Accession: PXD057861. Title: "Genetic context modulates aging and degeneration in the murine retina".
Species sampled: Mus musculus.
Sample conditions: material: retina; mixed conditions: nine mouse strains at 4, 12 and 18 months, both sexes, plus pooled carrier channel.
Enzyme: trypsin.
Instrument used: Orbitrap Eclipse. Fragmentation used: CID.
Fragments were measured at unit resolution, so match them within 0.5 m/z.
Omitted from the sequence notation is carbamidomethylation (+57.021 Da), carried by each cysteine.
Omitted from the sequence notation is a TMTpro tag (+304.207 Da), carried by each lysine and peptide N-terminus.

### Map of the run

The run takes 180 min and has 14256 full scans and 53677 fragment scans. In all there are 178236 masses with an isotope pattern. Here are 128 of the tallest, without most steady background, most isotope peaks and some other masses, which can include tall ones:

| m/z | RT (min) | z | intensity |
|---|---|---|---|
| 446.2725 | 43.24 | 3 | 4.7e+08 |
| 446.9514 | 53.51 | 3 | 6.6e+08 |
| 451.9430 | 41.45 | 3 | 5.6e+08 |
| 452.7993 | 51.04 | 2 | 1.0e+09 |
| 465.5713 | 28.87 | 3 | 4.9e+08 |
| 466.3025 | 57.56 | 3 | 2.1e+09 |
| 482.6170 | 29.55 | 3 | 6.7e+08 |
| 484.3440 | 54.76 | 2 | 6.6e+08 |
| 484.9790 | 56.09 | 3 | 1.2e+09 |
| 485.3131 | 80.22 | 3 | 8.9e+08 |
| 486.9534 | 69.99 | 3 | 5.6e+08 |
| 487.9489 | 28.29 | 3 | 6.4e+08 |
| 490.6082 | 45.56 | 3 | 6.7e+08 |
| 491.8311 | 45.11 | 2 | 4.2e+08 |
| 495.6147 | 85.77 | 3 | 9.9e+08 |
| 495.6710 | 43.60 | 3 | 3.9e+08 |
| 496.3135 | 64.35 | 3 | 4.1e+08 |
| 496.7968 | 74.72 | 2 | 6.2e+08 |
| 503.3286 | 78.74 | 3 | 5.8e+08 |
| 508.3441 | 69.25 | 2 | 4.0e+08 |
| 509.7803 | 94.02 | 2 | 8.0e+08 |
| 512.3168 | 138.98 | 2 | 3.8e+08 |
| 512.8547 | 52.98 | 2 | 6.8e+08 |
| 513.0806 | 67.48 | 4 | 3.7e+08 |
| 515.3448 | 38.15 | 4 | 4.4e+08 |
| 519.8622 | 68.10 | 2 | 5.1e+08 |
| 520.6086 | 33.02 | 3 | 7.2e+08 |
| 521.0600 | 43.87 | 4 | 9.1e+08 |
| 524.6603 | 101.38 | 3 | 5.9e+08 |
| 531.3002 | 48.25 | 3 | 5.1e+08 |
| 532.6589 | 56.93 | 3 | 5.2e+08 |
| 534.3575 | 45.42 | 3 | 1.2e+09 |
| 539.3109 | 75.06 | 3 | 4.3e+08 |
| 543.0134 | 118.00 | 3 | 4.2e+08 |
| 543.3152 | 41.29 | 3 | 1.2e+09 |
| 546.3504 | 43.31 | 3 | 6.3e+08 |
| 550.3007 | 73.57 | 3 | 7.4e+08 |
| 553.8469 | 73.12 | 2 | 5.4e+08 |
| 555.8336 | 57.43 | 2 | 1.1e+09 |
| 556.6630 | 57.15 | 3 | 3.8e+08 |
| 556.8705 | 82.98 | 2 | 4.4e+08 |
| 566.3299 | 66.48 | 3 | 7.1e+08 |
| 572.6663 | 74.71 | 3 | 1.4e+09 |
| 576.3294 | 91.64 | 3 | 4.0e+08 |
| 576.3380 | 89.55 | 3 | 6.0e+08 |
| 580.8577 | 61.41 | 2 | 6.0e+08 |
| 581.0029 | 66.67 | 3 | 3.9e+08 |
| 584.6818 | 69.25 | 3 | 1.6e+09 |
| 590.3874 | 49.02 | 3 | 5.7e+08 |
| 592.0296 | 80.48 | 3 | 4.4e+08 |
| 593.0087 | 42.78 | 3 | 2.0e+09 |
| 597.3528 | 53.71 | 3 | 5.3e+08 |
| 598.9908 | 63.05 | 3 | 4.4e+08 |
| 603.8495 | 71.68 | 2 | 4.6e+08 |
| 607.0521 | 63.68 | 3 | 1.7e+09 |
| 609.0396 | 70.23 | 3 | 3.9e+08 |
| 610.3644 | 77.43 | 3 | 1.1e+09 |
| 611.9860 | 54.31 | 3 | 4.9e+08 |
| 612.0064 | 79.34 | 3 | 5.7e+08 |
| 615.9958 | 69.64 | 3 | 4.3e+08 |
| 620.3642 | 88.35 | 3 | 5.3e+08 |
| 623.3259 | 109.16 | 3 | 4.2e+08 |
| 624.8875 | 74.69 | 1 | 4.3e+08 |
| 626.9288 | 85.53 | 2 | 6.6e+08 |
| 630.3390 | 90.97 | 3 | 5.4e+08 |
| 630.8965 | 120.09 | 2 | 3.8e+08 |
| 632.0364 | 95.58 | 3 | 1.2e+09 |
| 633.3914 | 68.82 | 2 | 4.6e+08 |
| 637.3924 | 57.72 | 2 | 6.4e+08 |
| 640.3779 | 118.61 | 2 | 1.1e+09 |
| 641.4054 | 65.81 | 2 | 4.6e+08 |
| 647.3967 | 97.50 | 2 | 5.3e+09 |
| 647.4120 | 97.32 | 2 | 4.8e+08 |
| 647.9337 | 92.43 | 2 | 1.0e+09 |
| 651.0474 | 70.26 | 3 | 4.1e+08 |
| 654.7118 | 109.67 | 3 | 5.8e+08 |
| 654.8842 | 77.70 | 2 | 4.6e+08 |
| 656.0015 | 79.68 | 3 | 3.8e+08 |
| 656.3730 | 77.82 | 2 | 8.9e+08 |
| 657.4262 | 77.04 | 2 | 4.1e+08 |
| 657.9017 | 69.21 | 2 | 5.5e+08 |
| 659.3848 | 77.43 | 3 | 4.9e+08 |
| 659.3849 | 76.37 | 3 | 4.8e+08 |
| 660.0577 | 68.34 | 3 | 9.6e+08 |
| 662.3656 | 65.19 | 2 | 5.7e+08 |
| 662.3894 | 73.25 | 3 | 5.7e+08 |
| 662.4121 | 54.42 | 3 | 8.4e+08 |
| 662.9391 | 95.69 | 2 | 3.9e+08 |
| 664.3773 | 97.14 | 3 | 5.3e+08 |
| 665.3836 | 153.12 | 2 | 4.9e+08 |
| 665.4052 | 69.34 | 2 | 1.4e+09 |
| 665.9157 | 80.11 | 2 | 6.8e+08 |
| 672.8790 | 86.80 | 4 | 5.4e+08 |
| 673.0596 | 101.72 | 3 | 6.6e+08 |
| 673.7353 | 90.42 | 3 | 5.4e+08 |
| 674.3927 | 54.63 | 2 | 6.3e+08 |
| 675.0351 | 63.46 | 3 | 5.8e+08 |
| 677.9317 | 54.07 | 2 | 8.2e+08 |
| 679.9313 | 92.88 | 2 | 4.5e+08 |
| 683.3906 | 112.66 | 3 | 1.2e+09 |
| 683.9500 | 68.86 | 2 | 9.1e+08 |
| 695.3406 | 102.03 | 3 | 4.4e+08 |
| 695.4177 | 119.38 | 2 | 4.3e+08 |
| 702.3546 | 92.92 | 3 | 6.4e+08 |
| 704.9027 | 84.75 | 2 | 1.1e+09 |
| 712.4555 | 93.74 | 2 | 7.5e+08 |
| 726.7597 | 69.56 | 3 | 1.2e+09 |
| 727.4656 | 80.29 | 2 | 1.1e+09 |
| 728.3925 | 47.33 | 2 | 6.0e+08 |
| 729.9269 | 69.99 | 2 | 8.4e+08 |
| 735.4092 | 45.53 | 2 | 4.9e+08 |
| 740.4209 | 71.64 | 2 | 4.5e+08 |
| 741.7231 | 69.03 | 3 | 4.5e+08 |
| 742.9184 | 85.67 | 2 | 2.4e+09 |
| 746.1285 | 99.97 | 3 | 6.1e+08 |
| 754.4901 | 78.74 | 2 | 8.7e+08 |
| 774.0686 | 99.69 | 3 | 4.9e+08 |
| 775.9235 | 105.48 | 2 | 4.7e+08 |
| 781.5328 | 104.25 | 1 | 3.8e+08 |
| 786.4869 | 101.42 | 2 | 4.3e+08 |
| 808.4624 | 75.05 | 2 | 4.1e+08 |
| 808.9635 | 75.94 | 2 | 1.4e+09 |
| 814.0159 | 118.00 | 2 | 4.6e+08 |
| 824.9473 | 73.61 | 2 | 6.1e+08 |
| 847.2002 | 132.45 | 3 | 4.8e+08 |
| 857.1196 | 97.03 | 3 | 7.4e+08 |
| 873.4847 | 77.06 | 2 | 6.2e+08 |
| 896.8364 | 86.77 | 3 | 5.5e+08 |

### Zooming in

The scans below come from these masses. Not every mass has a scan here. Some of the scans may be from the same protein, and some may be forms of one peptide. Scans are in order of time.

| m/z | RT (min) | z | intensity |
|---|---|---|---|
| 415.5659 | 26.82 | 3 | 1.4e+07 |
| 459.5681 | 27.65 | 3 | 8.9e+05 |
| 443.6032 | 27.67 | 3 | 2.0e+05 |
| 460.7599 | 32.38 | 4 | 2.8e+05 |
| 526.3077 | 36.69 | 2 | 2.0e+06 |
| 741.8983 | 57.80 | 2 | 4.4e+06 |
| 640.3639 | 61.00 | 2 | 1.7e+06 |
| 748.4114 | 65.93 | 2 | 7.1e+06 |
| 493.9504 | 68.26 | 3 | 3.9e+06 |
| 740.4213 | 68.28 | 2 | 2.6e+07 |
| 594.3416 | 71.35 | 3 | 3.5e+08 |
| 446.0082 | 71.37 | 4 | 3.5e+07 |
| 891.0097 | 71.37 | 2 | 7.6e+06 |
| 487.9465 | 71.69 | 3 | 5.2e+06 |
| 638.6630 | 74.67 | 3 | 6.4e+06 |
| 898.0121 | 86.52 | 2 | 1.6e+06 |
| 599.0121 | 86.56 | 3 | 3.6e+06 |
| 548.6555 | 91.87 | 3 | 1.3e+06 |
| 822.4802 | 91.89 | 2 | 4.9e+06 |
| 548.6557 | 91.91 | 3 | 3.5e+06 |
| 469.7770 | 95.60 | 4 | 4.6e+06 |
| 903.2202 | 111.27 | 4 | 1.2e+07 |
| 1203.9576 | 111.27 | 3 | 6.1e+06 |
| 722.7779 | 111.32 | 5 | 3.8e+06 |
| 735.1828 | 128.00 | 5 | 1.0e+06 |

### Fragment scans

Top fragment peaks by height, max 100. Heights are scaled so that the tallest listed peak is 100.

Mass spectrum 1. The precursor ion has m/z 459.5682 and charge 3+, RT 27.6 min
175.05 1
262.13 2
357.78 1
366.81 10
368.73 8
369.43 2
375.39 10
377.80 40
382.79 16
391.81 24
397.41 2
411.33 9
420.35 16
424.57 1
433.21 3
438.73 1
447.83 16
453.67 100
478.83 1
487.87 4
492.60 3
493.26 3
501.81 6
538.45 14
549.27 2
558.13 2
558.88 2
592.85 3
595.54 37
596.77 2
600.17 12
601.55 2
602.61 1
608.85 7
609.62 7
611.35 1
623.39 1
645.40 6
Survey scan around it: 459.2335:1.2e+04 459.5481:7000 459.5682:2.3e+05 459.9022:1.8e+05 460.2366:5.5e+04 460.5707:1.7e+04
Fragment matches: 366.81 -> y6++, 375.39 -> y3, 382.79 -> b4-H2O++, 391.81 -> b4++, 411.33 -> b5-H2O++, 420.35 -> b5++, 433.21 -> b1, 453.67 -> prec-H2O+++, 501.81 -> b6++, 538.45 -> y4, 592.85 -> b8-H2O++, 595.54 -> y5, 645.40 -> b3
Rank 1: QD(-h2o)DHGYISR [0.55] or QDD(-h2o)HGYISR [0.35]
The peaks do not settle the modification site.

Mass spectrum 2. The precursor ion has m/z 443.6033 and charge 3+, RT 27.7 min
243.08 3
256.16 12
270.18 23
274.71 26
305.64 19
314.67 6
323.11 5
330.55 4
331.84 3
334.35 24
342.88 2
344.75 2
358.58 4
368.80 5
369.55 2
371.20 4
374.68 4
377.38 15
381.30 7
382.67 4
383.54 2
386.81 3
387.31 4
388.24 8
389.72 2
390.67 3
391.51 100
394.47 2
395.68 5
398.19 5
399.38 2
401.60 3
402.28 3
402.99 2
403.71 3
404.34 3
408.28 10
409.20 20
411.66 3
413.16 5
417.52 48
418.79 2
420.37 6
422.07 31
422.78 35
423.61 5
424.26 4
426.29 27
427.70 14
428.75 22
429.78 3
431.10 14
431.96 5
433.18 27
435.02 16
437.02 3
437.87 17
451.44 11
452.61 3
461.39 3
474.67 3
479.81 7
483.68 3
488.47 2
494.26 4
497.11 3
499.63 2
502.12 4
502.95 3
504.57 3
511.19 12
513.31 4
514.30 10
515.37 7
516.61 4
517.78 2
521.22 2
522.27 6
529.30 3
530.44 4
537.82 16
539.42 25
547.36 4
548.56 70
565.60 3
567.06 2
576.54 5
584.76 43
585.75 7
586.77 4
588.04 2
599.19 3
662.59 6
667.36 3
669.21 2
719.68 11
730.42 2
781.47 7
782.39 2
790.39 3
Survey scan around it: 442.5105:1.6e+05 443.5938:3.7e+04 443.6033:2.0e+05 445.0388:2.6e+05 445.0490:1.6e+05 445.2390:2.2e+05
Fragment matches: 334.35 -> b4++, 391.51 -> b5++, 431.10 -> b6-H2O++, 437.87 -> prec-H2O+++, 451.44 -> y1, 452.61 -> y1 isotope, 539.42 -> b2, 548.56 -> y2, 662.59 -> y3, 719.68 -> y4, 781.47 -> b5, 782.39 -> b5 isotope
Rank 1: PHAGNPK [0.95]

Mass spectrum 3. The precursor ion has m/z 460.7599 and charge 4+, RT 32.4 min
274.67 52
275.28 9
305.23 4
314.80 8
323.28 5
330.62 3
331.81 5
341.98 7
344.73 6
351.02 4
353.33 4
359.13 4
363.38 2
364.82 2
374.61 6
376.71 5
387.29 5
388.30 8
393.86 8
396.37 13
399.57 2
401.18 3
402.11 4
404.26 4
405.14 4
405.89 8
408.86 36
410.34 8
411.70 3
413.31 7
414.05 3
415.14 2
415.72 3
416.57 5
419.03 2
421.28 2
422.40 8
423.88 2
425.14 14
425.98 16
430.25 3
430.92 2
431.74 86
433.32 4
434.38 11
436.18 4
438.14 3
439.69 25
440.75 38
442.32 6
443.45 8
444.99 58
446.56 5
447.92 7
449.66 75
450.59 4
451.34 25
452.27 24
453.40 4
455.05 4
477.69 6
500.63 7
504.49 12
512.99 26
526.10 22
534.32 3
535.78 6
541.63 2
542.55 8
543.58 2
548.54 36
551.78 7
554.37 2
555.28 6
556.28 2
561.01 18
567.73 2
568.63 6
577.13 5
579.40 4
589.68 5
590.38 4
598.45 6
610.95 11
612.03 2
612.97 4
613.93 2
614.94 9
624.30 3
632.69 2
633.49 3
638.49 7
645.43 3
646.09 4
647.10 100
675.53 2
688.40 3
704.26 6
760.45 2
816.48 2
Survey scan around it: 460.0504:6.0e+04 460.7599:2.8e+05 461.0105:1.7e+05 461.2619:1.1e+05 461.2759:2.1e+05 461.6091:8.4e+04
Against scan 2, the neutral mass is about 511.22 Da heavier. Recurring here: scan 2's y1 and y2. Moved by the same mass, divided by the ion's charge: that scan's b5++ to 647.10 (b9++ here).
Fragment matches: 274.67 -> y2++, 393.86 -> b8+++, 404.26 -> b1, 408.86 -> b4++, 431.74 -> b9+++, 434.38 -> y1-NH3, 451.34 -> y1, 512.99 -> y7++, 526.10 -> b6++, 548.54 -> y2, 647.10 -> b9++, 688.40 -> b3, 816.48 -> b4
Rank 1: VM(ox)HQPHAGNPK [0.98]

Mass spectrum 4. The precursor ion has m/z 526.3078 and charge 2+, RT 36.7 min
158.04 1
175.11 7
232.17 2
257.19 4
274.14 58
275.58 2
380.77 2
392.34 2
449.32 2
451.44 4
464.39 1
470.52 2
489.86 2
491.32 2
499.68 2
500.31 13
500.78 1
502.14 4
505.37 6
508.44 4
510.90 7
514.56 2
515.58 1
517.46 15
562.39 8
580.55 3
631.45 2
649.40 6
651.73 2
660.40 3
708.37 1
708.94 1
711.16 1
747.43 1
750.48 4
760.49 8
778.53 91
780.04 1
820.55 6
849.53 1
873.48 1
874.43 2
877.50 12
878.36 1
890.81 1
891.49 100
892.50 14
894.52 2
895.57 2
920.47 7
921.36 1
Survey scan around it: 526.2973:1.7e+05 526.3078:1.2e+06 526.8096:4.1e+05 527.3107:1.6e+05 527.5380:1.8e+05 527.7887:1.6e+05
Fragment matches: 175.11 -> y1, 257.19 -> y2-NH3, 274.14 -> y2, 392.34 -> b1, 517.46 -> prec-H2O++, 562.39 -> b3, 649.40 -> b4, 660.40 -> y6, 750.48 -> a5, 760.49 -> b5-H2O, 778.53 -> b5, 877.50 -> b6, 878.36 -> b6 isotope
Rank 1: SGISEVR [0.99]

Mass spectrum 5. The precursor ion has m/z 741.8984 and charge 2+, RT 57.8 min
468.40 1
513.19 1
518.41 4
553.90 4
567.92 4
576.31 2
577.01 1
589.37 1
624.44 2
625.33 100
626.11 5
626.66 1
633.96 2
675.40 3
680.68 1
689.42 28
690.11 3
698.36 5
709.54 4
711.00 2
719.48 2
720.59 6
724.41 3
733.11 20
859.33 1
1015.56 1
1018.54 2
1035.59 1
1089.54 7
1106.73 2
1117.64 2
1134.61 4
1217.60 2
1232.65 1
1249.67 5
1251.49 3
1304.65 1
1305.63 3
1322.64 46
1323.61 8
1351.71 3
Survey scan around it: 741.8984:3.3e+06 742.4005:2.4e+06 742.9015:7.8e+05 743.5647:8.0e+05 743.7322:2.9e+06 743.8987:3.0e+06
Fragment matches: 518.41 -> b6++, 567.92 -> b7++, 624.44 -> b2, 625.33 -> b8++, 689.42 -> b9++, 709.54 -> a3, 720.59 -> b3-NH3, 733.11 -> prec-H2O++, 1035.59 -> b6, 1134.61 -> b7, 1249.67 -> b8
Rank 1: YRLPSNVDQS [0.99]

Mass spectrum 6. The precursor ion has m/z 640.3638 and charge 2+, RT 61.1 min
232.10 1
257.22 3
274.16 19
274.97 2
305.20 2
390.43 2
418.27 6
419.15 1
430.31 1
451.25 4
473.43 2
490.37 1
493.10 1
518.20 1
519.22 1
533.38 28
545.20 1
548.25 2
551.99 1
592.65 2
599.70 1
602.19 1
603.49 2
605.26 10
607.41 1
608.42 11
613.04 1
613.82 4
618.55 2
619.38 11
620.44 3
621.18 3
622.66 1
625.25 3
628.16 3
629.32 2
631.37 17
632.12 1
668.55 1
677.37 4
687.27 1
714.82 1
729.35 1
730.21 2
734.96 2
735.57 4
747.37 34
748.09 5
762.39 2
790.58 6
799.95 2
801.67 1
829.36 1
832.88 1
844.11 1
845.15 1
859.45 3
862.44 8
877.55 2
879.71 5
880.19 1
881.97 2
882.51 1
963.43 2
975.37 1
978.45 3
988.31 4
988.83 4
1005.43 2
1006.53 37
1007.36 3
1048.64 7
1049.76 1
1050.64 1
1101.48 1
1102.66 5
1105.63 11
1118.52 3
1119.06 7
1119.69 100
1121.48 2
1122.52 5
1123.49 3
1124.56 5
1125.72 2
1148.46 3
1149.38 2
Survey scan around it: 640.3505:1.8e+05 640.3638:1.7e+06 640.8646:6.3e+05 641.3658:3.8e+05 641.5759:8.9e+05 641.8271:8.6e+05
Relative to scan 4, this peptide measures about 228.11 Da heavier. The peaks in common include that scan's y2. Moved by the same mass: scan 4's b3 to 790.58 (b5 here), b4 to 877.55 (b6 here), b5 to 1006.53 (b7 here), b6 to 1105.63 (b8 here).
Fragment matches: 257.22 -> y2-NH3, 274.16 -> y2, 418.27 -> b1, 419.15 -> b1 isotope, 533.38 -> b2, 631.37 -> prec-H2O++, 677.37 -> b4, 747.37 -> y7, 790.58 -> b5, 859.45 -> b6-H2O, 862.44 -> y8, 877.55 -> b6, 1006.53 -> b7, 1007.36 -> b7 isotope, 1105.63 -> b8
Rank 1: LDSGISEVR [0.99]

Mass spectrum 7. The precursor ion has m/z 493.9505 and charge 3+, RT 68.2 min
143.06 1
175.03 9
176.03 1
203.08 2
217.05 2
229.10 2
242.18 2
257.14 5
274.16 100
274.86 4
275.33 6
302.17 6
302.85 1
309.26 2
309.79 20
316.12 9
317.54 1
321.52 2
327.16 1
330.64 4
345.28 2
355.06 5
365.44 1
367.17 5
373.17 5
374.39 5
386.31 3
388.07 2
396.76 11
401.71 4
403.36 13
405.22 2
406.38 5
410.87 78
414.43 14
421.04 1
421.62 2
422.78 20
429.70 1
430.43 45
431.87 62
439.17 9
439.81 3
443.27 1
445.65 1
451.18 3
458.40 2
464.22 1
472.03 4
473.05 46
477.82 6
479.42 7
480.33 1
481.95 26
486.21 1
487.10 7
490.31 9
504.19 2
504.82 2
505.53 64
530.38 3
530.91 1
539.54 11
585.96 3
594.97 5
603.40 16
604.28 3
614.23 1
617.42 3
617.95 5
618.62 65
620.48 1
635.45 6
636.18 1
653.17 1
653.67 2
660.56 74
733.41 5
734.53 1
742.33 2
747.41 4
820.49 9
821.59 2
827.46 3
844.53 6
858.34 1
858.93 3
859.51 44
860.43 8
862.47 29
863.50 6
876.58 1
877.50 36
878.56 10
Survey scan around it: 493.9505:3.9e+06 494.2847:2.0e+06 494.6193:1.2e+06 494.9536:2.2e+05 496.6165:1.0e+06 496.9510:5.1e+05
Compared with scan 6, the neutral mass is about 200.12 Da heavier. Recurring here: scan 6's y2, y7 and y8. Shifted by that mass: that scan's b1 to 618.62 (b3 here), b2 to 733.41 (b4 here), b4 to 877.50 (b6 here).
Fragment matches: 175.03 -> y1, 274.16 -> y2, 302.17 -> y5++, 309.79 -> b3++, 374.39 -> y7++, 403.36 -> y3, 406.38 -> b1, 410.87 -> b5++, 422.78 -> y8-H2O++, 430.43 -> b6-H2O++, 431.87 -> y8++, 439.17 -> b6++, 490.31 -> y4, 505.53 -> b2, 539.54 -> b8++, 603.40 -> y5, 604.28 -> y5 isotope, 618.62 -> b3, 660.56 -> y6, 733.41 -> b4, 734.53 -> b4 isotope, 747.41 -> y7, 820.49 -> b5, 821.59 -> b5 isotope, 862.47 -> y8, 863.50 -> y8 isotope, 877.50 -> b6, 878.56 -> b6 isotope
Rank 1: TVLDSGISEVR [0.99]

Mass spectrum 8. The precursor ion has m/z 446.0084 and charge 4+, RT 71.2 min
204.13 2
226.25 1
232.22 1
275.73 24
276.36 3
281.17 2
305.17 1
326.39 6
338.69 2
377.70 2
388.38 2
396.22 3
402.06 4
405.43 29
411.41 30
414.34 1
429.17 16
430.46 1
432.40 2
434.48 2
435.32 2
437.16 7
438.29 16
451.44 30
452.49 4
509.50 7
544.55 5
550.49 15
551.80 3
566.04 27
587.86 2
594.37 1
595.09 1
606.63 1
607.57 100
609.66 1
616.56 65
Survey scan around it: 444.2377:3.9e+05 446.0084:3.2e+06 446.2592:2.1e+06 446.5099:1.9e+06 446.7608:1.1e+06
Fragment matches: 275.73 -> y2++, 326.39 -> y3++, 338.69 -> b3++, 451.44 -> y1, 452.49 -> y1 isotope, 509.50 -> b6++, 550.49 -> y2, 566.04 -> b7++, 607.57 -> b8-H2O++, 616.56 -> b8++
Rank 1: HFSPEDLTVK [0.95]

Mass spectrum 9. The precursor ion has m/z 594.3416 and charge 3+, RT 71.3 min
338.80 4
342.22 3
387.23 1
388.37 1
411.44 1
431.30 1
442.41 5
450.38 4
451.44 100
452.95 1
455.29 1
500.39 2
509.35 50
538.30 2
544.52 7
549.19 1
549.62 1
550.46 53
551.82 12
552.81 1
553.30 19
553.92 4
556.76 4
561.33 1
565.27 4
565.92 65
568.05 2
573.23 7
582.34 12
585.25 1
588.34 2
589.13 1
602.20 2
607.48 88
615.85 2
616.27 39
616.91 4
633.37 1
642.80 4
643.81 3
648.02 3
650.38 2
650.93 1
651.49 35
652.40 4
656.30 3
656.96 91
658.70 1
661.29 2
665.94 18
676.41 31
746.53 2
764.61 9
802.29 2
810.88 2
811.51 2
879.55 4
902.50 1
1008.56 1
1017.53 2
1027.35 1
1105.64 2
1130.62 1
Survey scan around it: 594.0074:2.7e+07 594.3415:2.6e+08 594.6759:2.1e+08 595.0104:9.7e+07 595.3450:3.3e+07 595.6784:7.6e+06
Same neutral mass as scan 8, in a different charge state and at about the same time. Recurring here: that scan's b3++, b6++, b7++, b8++, y1 and y2.
Fragment matches: 338.80 -> b3++, 442.41 -> b1, 451.44 -> y1, 500.39 -> b6-H2O++, 509.35 -> b6++, 544.52 -> y7-H2O++, 550.46 -> y2, 553.30 -> y7++, 565.92 -> b7++, 607.48 -> b8-H2O++, 616.27 -> b8++, 651.49 -> y3, 652.40 -> y3 isotope, 656.96 -> b9-H2O++, 665.94 -> b9++, 676.41 -> b3, 764.61 -> y4, 879.55 -> y5, 1017.53 -> b6
Rank 1: HFSPEDLTVK [0.99]

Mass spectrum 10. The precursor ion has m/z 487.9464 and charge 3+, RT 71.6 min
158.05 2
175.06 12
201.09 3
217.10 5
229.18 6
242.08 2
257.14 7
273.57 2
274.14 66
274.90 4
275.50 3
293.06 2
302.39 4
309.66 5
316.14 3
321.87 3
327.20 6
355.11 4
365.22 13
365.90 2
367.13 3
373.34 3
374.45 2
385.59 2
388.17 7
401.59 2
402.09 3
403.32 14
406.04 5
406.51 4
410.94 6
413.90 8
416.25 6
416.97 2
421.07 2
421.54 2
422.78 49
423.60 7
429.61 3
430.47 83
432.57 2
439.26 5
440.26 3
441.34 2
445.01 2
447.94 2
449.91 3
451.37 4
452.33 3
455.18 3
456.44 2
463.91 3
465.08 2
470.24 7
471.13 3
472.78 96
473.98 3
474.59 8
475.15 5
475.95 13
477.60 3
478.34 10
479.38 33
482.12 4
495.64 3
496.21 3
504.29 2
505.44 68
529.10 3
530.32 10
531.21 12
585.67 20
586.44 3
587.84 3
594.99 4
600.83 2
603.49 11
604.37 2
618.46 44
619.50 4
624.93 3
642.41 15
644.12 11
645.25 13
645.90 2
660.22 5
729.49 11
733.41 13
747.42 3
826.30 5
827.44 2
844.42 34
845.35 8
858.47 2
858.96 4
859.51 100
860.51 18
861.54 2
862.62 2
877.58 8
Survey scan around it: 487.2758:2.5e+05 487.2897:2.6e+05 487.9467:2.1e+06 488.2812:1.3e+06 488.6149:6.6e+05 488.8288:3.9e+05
Compared with scan 7, the neutral mass is about 18.01 Da lighter. Recurring here: scan 7's b2, b3, b4, b6, y1, y2 and y3. Shifted by that mass, divided by the ion's charge: that scan's b8++ to 530.32, y6 to 642.41, y7 to 729.49, y7++ to 365.22, y8 to 844.42.
Fragment matches: 175.06 -> y1, 274.14 -> y2, 365.22 -> y7++, 403.32 -> y3, 413.90 -> y8-H2O++, 422.78 -> y8++, 430.47 -> b6-H2O++, 479.38 -> y9++, 505.44 -> b2, 530.32 -> b8++, 618.46 -> b3, 619.50 -> b3 isotope, 642.41 -> y6, 729.49 -> y7, 733.41 -> b4, 844.42 -> y8, 845.35 -> y8 isotope, 877.58 -> b6
Rank 1: TVLDSGIS(-h2o)EVR [0.85]

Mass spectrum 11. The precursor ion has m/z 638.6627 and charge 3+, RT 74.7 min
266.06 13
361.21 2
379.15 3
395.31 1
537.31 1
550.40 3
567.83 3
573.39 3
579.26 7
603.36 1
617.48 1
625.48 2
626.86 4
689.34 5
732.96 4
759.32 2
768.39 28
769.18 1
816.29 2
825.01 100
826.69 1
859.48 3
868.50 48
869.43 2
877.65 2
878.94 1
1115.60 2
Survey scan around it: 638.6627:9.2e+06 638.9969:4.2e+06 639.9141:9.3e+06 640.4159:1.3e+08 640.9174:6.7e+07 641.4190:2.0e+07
Fragment matches: 266.06 -> y2, 361.21 -> y3-H2O, 379.15 -> y3, 567.83 -> b7++, 689.34 -> b9++, 732.96 -> b10++, 768.39 -> b11++, 825.01 -> b12++, 859.48 -> b13-H2O++, 868.50 -> b13++
Rank 1: YRLPSNVDQSALSC [0.99]

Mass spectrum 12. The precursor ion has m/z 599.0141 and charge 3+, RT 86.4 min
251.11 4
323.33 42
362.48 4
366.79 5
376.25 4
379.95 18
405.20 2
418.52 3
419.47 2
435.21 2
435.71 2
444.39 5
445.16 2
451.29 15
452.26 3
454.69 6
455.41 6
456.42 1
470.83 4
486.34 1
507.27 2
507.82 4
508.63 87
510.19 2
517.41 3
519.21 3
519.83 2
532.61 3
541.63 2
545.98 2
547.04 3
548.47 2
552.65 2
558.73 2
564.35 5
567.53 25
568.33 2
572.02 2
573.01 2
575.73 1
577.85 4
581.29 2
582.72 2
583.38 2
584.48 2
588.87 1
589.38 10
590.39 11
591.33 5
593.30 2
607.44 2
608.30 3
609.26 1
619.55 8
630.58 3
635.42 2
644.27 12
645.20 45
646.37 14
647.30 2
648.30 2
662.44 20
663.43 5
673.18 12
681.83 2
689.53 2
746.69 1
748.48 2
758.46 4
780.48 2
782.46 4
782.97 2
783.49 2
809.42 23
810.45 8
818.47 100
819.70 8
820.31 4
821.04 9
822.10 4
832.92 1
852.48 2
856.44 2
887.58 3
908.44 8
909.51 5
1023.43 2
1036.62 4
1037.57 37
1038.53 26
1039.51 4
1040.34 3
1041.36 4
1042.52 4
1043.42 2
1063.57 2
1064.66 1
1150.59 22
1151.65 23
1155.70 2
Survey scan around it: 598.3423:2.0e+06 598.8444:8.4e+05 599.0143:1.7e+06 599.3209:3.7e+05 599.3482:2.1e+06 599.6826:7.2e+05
Fragment matches: 323.33 -> y3++, 379.95 -> y4++, 444.39 -> y5++, 451.29 -> y1, 452.26 -> y1 isotope, 454.69 -> b5++, 567.53 -> y7++, 644.27 -> b8++ or b3-H2O, 645.20 -> y3, 646.37 -> y3 isotope, 662.44 -> b3, 663.43 -> b3 isotope, 673.18 -> b9++, 758.46 -> y4, 809.42 -> b4, 810.45 -> b4 isotope, 887.58 -> y5, 908.44 -> b5, 909.51 -> b5 isotope, 1037.57 -> b6, 1038.53 -> b6 isotope, 1150.59 -> b7
Rank 1: LEDFVEIHGK [0.99]

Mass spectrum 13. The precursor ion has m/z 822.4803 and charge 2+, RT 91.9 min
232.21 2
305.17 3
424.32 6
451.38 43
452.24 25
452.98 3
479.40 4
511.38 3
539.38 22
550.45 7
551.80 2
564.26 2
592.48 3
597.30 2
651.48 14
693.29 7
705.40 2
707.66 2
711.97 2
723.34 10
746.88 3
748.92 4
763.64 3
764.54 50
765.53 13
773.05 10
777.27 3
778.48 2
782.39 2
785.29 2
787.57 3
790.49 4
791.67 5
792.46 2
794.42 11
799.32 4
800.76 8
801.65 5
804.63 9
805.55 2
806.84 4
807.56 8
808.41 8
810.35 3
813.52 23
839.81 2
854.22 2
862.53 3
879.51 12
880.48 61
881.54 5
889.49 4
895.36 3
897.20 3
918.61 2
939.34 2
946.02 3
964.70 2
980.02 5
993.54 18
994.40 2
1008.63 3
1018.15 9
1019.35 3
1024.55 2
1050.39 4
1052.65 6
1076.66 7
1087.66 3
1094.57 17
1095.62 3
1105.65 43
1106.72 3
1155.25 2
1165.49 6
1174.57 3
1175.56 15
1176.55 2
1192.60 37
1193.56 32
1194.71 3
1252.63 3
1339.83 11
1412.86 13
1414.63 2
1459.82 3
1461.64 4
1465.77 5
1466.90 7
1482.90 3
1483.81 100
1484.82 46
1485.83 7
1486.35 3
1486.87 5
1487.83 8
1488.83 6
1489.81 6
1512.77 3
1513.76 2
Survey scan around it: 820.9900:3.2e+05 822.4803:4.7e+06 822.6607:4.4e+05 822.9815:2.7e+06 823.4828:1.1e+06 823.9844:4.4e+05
Against scan 9, this peptide measures about 137.06 Da lighter. Recurring here: scan 9's y1, y2, y3, y4 and y5. Moved by the same mass: scan 9's b3 to 539.38 (b2 here), b6 to 880.48 (b5 here).
Fragment matches: 424.32 -> a1, 451.38 -> y1, 511.38 -> a2, 539.38 -> b2, 550.45 -> y2, 651.48 -> y3, 764.54 -> y4, 765.53 -> y4 isotope, 813.52 -> prec-H2O++, 879.51 -> y5, 880.48 -> b5, 881.54 -> b5 isotope, 993.54 -> b6, 994.40 -> b6 isotope, 1008.63 -> y6, 1076.66 -> b7-H2O, 1087.66 -> y7-H2O, 1094.57 -> b7, 1095.62 -> b7 isotope, 1105.65 -> y7, 1106.72 -> y7 isotope, 1175.56 -> b8-H2O, 1176.55 -> b8-H2O isotope, 1192.60 -> y8
Rank 1: FSPEDLTVK [0.99]

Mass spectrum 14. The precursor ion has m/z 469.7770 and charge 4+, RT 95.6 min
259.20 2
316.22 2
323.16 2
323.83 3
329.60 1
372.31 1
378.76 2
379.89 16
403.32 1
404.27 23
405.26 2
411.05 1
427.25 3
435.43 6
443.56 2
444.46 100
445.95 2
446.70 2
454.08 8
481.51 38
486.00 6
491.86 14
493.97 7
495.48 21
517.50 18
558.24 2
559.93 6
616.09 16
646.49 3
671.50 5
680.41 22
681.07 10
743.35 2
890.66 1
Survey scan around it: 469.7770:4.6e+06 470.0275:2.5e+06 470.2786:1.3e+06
Compared with scan 12, this peptide measures about 81.06 Da heavier. The peaks in common include that scan's y4++ and y5++. Shifted by that mass, divided by the ion's charge: that scan's b5++ to 495.48 (b6++ here).
Fragment matches: 379.89 -> y4++, 404.27 -> b1, 405.26 -> b1 isotope, 435.43 -> y5-H2O++, 444.46 -> y5++, 445.95 -> b5++, 454.08 -> y9+++, 491.86 -> y10+++, 493.97 -> y6++, 495.48 -> b6++, 517.50 -> b2, 559.93 -> b7++, 616.09 -> y8++, 646.49 -> b3, 671.50 -> y9-H2O++, 680.41 -> y9++
Rank 1: VLED(-h2o)FVEIHGK [0.85]

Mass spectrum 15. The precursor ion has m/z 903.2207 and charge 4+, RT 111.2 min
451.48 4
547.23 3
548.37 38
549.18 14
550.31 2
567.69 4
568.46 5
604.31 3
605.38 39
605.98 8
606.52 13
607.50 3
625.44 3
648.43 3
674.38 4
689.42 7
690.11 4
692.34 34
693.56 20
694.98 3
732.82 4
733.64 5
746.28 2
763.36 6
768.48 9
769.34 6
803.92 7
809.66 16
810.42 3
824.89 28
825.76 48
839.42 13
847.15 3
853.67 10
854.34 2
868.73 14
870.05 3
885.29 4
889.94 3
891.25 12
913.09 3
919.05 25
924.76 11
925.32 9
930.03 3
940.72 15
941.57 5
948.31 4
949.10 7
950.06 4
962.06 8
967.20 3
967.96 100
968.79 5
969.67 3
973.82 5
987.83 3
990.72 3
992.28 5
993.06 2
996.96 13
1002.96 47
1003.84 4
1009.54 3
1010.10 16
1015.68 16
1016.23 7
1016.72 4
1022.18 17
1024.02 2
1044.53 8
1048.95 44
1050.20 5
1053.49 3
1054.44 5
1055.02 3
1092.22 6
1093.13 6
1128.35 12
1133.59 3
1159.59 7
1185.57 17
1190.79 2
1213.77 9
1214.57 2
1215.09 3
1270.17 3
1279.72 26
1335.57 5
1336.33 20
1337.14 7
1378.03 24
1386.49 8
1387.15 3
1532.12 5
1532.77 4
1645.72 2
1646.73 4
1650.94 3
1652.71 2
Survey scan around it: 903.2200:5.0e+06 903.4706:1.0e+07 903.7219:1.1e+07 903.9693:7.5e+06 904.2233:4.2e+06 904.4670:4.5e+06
Against scan 11, the neutral mass is about 1695.89 Da heavier. Shared peaks include that scan's b11++, b12++ and b13++.
Fragment matches: 548.37 -> y2, 549.18 -> y2 isotope, 605.38 -> y3, 674.38 -> y4-H2O, 692.34 -> y4, 768.48 -> b11++, 824.89 -> b12++, 839.42 -> y5, 868.73 -> b13++, 940.72 -> y6, 941.57 -> y6 isotope, 1048.95 -> b16++, 1053.49 -> y7, 1092.22 -> b17++, 1185.57 -> b19++, 1213.77 -> b20++
Rank 1: YRLPSNVDQSALSCSLSADGMLTFSGPK [0.99]

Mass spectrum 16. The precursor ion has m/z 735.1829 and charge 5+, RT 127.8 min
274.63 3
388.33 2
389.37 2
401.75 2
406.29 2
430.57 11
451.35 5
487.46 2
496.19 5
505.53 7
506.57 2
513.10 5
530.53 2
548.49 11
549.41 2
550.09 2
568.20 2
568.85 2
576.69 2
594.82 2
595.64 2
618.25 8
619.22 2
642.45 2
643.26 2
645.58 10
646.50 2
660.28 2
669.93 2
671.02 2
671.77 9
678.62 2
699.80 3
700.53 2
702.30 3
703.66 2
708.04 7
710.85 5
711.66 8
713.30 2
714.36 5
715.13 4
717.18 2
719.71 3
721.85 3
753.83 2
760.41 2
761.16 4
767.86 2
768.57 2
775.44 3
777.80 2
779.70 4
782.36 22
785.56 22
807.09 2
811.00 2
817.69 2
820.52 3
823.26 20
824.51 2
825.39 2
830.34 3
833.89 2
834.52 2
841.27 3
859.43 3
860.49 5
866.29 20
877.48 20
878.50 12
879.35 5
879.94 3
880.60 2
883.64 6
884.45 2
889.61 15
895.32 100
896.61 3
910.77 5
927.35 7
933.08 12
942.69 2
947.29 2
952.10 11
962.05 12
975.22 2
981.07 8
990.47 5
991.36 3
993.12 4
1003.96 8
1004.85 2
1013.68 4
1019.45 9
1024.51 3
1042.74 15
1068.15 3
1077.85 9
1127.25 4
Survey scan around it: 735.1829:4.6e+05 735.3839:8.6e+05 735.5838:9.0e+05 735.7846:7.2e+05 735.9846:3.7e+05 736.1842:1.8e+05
Fragment matches: 451.35 -> y1, 548.49 -> y2, 549.41 -> y2 isotope, 645.58 -> y9++ or y3-NH3, 820.52 -> b5, 877.48 -> b6, 878.50 -> b6 isotope, 1024.51 -> y7
Rank 1: TVLDSGISELMTHMWFVMHQPHAGNPK [0.99]

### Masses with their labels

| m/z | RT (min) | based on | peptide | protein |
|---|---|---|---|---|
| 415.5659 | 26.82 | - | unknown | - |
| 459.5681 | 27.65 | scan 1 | QD(-h2o)DHGYISR (site uncertain) | Cryaa |
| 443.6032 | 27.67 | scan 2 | PHAGNPK | Cryaa |
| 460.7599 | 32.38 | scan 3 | VM(ox)HQPHAGNPK | Cryaa |
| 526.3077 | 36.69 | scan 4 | SGISEVR | a variant or close relative of Cryaa |
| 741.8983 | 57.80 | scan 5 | YRLPSNVDQS | Cryaa |
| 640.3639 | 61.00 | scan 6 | LDSGISEVR | a variant or close relative of Cryaa |
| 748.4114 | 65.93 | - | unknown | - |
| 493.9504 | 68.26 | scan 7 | TVLDSGISEVR | a variant or close relative of Cryaa |
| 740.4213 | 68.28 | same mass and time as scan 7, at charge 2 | TVLDSGISEVR | a variant or close relative of Cryaa |
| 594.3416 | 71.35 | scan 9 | HFSPEDLTVK | Cryaa |
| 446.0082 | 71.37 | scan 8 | HFSPEDLTVK | Cryaa |
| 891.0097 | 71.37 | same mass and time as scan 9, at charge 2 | HFSPEDLTVK | Cryaa |
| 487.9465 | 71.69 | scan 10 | TVLDSGIS(-h2o)EVR | a variant or close relative of Cryaa |
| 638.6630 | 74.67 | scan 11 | YRLPSNVDQSALSC | Cryaa |
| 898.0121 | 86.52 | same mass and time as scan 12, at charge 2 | LEDFVEIHGK | Cryaa |
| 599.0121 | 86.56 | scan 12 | LEDFVEIHGK | Cryaa |
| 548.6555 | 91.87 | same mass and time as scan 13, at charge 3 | FSPEDLTVK | Cryaa |
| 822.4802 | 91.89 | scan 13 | FSPEDLTVK | Cryaa |
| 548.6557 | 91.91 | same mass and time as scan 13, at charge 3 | FSPEDLTVK | Cryaa |
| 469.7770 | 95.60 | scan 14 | VLED(-h2o)FVEIHGK | Cryaa |
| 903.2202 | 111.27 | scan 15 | YRLPSNVDQSALSCSLSADGMLTFSGPK | Cryaa |
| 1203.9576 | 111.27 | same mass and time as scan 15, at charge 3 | YRLPSNVDQSALSCSLSADGMLTFSGPK | Cryaa |
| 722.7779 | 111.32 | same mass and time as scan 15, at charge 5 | YRLPSNVDQSALSCSLSADGMLTFSGPK | Cryaa |
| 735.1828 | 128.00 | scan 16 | TVLDSGISELMTHMWFVMHQPHAGNPK | Cryaa |

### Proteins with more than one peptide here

- Scans 1, 2, 3, 4, 5, 6, 7, 8, 9, 10, 11, 12, 13, 14, 15 and 16: 14 peptides of Alpha-crystallin A chain (Cryaa, P24622) or of its close relatives.